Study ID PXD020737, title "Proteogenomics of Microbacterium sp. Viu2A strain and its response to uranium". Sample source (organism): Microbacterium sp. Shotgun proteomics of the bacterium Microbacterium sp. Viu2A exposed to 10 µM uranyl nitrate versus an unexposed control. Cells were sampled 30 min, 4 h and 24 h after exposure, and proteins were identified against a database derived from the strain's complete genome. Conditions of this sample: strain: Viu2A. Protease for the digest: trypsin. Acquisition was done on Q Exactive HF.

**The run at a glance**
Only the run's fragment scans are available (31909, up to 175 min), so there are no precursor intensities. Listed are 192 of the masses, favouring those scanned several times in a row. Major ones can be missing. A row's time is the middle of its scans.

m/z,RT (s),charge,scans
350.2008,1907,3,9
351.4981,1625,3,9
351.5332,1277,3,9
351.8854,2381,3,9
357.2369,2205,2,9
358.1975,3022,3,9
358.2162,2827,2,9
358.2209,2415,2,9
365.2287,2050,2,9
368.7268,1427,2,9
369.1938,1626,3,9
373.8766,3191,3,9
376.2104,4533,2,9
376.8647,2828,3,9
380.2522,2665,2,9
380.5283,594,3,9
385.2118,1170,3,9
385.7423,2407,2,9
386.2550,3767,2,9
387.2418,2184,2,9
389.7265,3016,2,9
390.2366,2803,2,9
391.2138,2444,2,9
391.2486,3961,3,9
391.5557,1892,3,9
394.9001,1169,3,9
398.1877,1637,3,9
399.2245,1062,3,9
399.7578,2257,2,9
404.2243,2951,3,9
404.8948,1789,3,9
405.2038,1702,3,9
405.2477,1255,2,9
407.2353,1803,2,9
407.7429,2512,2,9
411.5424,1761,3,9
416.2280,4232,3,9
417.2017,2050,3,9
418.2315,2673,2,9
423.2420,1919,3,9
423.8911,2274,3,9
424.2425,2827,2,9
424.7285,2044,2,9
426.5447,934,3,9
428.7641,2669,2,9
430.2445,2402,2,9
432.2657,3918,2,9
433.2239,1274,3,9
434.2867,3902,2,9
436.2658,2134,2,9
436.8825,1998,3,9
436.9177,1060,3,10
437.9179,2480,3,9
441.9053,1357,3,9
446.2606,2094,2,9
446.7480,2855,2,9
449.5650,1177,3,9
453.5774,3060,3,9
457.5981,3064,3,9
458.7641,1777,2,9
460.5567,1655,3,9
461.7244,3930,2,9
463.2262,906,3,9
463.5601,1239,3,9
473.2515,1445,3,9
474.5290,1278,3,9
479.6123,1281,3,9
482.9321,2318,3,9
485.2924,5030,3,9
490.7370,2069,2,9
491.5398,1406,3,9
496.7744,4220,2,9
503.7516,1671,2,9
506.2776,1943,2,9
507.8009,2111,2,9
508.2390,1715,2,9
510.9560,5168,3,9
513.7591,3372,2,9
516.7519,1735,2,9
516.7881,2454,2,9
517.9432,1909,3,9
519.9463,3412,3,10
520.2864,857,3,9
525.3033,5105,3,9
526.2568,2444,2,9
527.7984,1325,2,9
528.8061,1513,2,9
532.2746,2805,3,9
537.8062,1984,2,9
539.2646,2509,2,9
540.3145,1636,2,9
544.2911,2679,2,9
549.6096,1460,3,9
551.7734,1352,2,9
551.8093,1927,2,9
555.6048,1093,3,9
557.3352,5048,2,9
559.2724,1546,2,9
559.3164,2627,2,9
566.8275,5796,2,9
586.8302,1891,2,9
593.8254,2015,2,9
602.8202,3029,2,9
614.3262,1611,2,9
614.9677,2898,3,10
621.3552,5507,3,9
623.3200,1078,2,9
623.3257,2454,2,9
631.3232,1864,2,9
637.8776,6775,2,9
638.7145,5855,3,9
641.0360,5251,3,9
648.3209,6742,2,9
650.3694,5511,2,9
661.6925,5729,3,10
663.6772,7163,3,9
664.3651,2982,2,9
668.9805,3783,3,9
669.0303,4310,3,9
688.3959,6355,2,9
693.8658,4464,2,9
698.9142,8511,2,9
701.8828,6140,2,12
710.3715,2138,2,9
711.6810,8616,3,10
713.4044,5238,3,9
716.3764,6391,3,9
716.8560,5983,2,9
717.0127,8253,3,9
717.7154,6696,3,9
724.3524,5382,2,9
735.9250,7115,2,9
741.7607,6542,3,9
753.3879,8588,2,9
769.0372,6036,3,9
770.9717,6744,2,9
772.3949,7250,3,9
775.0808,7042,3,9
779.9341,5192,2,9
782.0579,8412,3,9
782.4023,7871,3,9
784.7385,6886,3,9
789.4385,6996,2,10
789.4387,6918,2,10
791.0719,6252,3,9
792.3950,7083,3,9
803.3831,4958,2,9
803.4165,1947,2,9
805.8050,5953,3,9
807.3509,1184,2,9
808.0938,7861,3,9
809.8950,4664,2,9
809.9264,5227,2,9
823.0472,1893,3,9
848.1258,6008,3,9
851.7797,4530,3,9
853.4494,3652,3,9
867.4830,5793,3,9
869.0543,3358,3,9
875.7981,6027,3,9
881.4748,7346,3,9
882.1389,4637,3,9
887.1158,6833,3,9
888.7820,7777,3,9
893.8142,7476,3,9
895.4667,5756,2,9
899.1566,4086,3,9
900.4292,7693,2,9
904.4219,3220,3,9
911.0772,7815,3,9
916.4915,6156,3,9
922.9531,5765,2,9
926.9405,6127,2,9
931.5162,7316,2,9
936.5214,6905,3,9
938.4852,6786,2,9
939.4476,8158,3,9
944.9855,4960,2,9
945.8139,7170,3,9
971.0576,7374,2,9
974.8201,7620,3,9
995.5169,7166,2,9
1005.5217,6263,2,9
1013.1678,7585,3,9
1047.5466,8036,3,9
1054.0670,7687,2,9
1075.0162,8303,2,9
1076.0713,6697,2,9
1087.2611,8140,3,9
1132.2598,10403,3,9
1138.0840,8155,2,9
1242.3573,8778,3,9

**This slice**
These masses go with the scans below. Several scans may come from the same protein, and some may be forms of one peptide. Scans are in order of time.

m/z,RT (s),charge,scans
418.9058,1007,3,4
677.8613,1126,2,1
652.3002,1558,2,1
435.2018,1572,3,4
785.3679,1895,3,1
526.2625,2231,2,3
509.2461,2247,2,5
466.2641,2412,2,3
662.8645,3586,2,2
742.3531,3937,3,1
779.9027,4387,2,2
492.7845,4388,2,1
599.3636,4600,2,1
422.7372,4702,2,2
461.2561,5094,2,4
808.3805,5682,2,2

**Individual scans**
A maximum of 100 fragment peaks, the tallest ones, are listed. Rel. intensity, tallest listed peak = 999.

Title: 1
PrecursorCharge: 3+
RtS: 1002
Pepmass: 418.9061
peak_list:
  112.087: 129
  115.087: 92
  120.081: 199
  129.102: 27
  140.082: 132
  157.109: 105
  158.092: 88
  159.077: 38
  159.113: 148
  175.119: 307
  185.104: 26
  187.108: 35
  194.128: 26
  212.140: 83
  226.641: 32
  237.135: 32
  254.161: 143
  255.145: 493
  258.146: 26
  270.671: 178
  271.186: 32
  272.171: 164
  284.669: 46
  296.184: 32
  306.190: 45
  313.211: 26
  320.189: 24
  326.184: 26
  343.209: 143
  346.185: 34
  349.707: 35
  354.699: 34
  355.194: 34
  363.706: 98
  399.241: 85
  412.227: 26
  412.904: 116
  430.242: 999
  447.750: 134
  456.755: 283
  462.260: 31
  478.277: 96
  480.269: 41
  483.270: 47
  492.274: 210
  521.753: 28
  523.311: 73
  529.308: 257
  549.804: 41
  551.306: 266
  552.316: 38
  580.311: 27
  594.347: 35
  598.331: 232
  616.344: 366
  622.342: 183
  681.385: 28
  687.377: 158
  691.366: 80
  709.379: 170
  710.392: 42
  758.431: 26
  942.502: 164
Assigned peaks: 175.12 (y1 +R), 272.17 (y2 +P), 343.21 (y3 +A), 430.24 (y4 +S), 529.31 (y5 +V), 616.34 (y6 +S), 687.38 (y7 +A), 942.50 (y10 +PSA), 549.80 (y11++ +R), 313.21 (b2 +RR), 157.11 (b2++), 284.67 (b5++ +PSA), 320.19 (b6++ +A), 363.71 (b7++ +S), 456.76 (b9++ +VS), 492.27 (b10++ +A), 158.09 (y1-NH3), 254.16 (y2-H2O), 255.15 (y2-NH3), 326.18 (y3-NH3), 412.23 (y4-H2O), 598.33 (y6-H2O), 296.18 (b2-NH3), 480.27 (b4-NH3), 551.31 (b5-NH3), 622.34 (b6-NH3), 709.38 (b7-NH3), 354.70 (b7-H2O++), 355.19 (b7-NH3++), 447.75 (b9-H2O++), 483.27 (b10-H2O++), 412.90 (precursor-H2O+++), 159.08 (int SA), 159.11 (int SV-CO), 187.11 (int SV), 258.15 (int ASV), 112.09 (R-NH3 immonium)
Interpretation: RRPSAASVSAPR, confident

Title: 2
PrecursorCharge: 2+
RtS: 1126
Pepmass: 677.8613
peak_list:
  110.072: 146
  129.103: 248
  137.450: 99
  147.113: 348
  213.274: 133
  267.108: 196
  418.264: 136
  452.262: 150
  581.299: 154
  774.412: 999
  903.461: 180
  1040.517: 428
Assigned peaks: 147.11 (y1 +K), 418.26 (y4 +TGI), 774.41 (y7 +PMQ), 903.46 (y8 +E), 1040.52 (y9 +H), 452.26 (b4), 581.30 (b5 +E), 129.10 (y1-H2O), 267.11 (int HE), 110.07 (H immonium)
Interpretation: KSVHEPMQTGIK, probable

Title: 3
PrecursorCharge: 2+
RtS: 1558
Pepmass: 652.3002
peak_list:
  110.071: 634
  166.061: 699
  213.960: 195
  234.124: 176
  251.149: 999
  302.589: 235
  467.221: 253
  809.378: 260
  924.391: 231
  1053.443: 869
Assigned peaks: 467.22 (y3 +EYR), 809.38 (y7), 924.39 (y8 +D), 1053.44 (y9 +E), 251.15 (b2 +IH), 110.07 (H immonium)
Interpretation: IHEDGAVDEYR, probable

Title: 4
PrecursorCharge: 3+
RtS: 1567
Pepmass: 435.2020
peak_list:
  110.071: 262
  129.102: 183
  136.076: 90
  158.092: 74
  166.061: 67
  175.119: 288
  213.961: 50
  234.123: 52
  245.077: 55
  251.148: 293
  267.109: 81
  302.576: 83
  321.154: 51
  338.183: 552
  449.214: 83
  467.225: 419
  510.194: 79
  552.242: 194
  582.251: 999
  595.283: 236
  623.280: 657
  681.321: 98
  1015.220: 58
Assigned peaks: 175.12 (y1 +R), 338.18 (y2 +Y), 467.23 (y3 +E), 582.25 (y4 +D), 681.32 (y5 +V), 251.15 (b2 +IH), 552.24 (b5 +EDG), 623.28 (b6 +A), 158.09 (y1-NH3), 321.15 (y2-NH3), 449.21 (y3-H2O), 595.28 (a6), 245.08 (int ED), 267.11 (int HE), 110.07 (H immonium), 136.08 (Y immonium)
Interpretation: IHEDGAVDEYR, confident

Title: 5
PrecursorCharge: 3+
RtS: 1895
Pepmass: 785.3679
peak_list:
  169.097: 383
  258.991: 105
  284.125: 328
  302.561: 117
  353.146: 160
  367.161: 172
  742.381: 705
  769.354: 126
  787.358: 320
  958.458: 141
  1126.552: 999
Assigned peaks: 742.38 (y8), 958.46 (y10 +SE), 1126.55 (y12 +PA), 787.36 (b9), 367.16 (b4-NH3), 769.35 (b9-H2O), 169.10 (int PA), 284.13 (int PAD)
Interpretation: QPASSGASTPADSAPASEPASAGSPR, possible

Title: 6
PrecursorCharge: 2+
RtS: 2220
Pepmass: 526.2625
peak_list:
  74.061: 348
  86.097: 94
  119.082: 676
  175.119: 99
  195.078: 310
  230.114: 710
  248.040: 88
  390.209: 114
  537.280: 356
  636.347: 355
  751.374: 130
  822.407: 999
Assigned peaks: 175.12 (y1 +R), 390.21 (y4 +GSA), 537.28 (y5 +F), 636.35 (y6 +V), 751.37 (y7 +D), 822.41 (y8 +A), 230.11 (b2 +TQ), 74.06 (a1)
Interpretation: TQADVFGSAR, confident

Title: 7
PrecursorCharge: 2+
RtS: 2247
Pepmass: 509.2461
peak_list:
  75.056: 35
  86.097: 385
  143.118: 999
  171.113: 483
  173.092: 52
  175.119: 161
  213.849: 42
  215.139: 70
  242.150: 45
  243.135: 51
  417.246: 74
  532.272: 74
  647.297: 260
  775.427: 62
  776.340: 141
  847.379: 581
Assigned peaks: 175.12 (y1 +R), 417.25 (y3 +LE), 532.27 (y4 +D), 647.30 (y5 +D), 776.34 (y6 +E), 847.38 (y7 +A), 171.11 (b2 +GI), 242.15 (b3 +A), 143.12 (a2), 215.14 (int LE-CO), 243.14 (int LE), 86.10 (L/I immonium)
Interpretation: GIAEDDLER, confident

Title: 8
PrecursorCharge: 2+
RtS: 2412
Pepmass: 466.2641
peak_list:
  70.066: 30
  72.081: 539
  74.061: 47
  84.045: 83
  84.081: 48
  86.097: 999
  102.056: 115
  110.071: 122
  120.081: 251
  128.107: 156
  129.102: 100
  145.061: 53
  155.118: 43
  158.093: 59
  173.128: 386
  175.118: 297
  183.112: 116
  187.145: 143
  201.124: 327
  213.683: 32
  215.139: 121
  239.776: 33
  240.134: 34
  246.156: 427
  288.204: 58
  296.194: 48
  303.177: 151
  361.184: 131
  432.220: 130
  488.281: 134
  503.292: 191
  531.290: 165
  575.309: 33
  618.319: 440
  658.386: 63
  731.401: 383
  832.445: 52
Assigned peaks: 175.12 (y1 +R), 246.16 (y2 +A), 303.18 (y3 +G), 432.22 (y4 +E), 531.29 (y5 +V), 618.32 (y6 +S), 731.40 (y7 +L), 832.45 (y8 +T), 201.12 (b2 +VT), 158.09 (y1-NH3), 183.11 (b2-H2O), 296.19 (b3-H2O), 173.13 (a2), 187.15 (int TL-CO), 215.14 (int TL), 72.08 (V immonium), 74.06 (T immonium), 84.05 (E-H2O immonium), 86.10 (L/I immonium), 102.06 (E immonium)
Interpretation: VTLSVEGAR, confident

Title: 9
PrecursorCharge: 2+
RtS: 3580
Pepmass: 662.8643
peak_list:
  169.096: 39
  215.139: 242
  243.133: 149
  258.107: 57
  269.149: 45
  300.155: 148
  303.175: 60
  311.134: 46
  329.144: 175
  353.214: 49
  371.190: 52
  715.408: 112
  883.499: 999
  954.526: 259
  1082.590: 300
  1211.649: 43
Assigned peaks: 303.18 (y3 +GAR), 715.41 (y7), 883.50 (y9 +PA), 954.53 (y10 +A), 1082.59 (y12 +GA), 1211.65 (y13 +E), 243.13 (b2 +IE), 300.16 (b3 +G), 371.19 (b4 +A), 215.14 (a2), 169.10 (int AP), 258.11 (int EGA), 329.14 (int EGAA)
Interpretation: IEGAAPAALVEGAR, confident

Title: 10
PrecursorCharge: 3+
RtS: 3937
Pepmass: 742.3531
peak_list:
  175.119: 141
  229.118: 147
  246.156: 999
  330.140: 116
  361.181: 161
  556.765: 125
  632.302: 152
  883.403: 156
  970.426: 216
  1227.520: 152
Assigned peaks: 175.12 (y1 +R), 246.16 (y2 +A), 361.18 (y3 +D), 632.30 (y6 +GVD), 883.40 (y8 +HN), 970.43 (y9 +S), 556.77 (y11++ +AA), 1227.52 (y12 +D), 330.14 (b5), 229.12 (int LD)
Interpretation: AGGGSLDVVEIDAASHNGVDDAR, probable

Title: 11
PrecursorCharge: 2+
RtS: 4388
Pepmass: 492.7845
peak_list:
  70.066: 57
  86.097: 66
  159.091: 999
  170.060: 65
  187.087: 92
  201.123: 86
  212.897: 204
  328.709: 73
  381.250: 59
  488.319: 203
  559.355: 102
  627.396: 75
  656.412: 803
Assigned peaks: 488.32 (y4), 559.36 (y5 +A), 656.41 (y6 +P), 328.71 (y6++), 381.25 (int PAVL), 70.07 (P immonium), 86.10 (L/I immonium), 159.09 (W immonium)
Interpretation: AAWPAVLTR, probable

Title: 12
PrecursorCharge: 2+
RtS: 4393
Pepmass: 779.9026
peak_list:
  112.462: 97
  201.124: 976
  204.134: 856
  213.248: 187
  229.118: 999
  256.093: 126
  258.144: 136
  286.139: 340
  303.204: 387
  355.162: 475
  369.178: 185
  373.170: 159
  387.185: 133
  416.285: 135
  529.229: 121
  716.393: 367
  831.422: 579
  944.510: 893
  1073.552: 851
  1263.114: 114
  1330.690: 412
Assigned peaks: 204.13 (y2 +GK), 303.20 (y3 +V), 416.29 (y4 +L), 716.39 (y7 +GNE), 831.42 (y8 +D), 944.51 (y9 +L), 1073.55 (y10 +E), 1330.69 (y13 +GSI), 229.12 (b2 +VE), 286.14 (b3 +G), 373.17 (b4 +S), 355.16 (b4-H2O), 201.12 (a2), 258.14 (a3), 387.19 (int EGSI)
Interpretation: VEGSIELDGNELVGK, confident

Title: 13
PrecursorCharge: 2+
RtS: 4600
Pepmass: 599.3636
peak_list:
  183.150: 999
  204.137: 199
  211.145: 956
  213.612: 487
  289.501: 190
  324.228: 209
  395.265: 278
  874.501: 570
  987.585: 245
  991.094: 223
Assigned peaks: 204.14 (y2 +GK), 874.50 (y10), 987.59 (y11 +I), 211.15 (b2 +PL), 324.23 (b3 +I), 395.27 (b4 +A), 183.15 (a2)
Interpretation: PLIALTGGIASGK, probable; PLLALTGGIASGK, unlikely
Leucine and isoleucine cannot be told apart here.

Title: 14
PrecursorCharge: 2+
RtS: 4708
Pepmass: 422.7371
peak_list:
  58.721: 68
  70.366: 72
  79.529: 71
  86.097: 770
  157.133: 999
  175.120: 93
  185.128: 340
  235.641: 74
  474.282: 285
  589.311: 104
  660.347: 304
Assigned peaks: 175.12 (y1 +R), 474.28 (y3 +LW), 589.31 (y4 +D), 660.35 (y5 +A), 185.13 (b2 +AL), 157.13 (a2), 86.10 (L/I immonium)
Interpretation: ALADLWR, confident

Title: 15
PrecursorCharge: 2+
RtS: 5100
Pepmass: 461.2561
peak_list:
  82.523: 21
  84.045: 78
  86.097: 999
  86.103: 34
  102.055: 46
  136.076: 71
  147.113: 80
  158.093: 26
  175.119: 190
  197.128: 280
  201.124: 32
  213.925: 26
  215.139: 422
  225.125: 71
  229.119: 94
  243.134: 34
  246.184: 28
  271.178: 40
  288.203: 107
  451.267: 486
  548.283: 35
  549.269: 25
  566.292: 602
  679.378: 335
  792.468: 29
Assigned peaks: 175.12 (y1 +R), 288.20 (y2 +L), 451.27 (y3 +Y), 566.29 (y4 +D), 679.38 (y5 +L), 792.47 (y6 +L), 243.13 (b2 +EL), 158.09 (y1-NH3), 271.18 (y2-NH3), 548.28 (y4-H2O), 549.27 (y4-NH3), 225.13 (b2-H2O), 102.06 (a1), 215.14 (a2), 201.12 (int LD-CO), 229.12 (int LD), 84.05 (E-H2O immonium), 86.10 (L/I immonium), 136.08 (Y immonium)
Interpretation: ELLDYLR, confident

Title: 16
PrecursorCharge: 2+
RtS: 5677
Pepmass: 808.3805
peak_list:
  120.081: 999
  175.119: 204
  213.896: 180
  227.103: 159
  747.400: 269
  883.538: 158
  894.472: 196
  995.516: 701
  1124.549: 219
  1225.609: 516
Assigned peaks: 175.12 (y1 +R), 747.40 (y7), 894.47 (y8 +F), 995.52 (y9 +T), 1124.55 (y10 +E), 1225.61 (y11 +T), 120.08 (F immonium)
Interpretation: AGFDTETFAATLTDR, probable

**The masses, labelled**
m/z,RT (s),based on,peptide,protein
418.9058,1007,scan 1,RRPSAASVSAPR,Dihydrolipoamide acetyltransferase component of pyruvate dehydrogenase complex (A0AAD3ZYM6)
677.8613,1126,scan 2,KSVHEPMQTGIK,atpA
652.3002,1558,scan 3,IHEDGAVDEYR,Metal-dependent hydrolase (A0AAD3X4S2)
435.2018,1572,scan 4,IHEDGAVDEYR,Metal-dependent hydrolase (A0AAD3X4S2)
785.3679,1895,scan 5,QPASSGASTPADSAPASEPASAGSPR (uncertain),"dnaX, if the peptide is right"
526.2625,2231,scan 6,TQADVFGSAR,dnaX
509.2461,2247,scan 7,GIAEDDLER,dnaX
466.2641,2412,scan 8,VTLSVEGAR,Metal-dependent hydrolase (A0AAD3X4S2)
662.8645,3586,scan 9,IEGAAPAALVEGAR,Metal-dependent hydrolase (A0AAD3X4S2)
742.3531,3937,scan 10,AGGGSLDVVEIDAASHNGVDDAR,dnaX
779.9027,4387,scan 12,VEGSIELDGNELVGK,ABC transporter ATP-binding protein (A0ACD4B9D9)
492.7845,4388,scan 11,AAWPAVLTR,dnaX
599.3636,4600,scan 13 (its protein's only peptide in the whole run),PLIALTGGIASGK,coaE (rests on one peptide)
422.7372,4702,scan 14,ALADLWR,Metal-dependent hydrolase (A0AAD3X4S2)
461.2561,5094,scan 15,ELLDYLR,atpA
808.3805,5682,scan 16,AGFDTETFAATLTDR,Metal-dependent hydrolase (A0AAD3X4S2)

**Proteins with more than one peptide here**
- Scans 2 and 15: 2 peptides of F0F1 ATP synthase subunit alpha (atpA, A0ACD4B1R8, Microbacterium maritypicum). These scans cover residues 144-155 and 471-477 of its 546 residues.
- Scans 3, 4, 8, 9, 14 and 16: 5 peptides of Metal-dependent hydrolase (F6W70_06660, A0AAD3X4S2, Microbacterium maritypicum). These scans cover residues 102-124, 145-151, 174-184 and 192-206 of its 288 residues.
- Scans 6, 7, 10 and 11: 4 peptides of DNA polymerase III subunit gamma/tau (dnaX, A0A4Y4B545, Microbacterium maritypicum). These scans cover residues 84-106, 316-324, 327-336 and 491-499 of its 762 residues. Scan 5 may belong here too.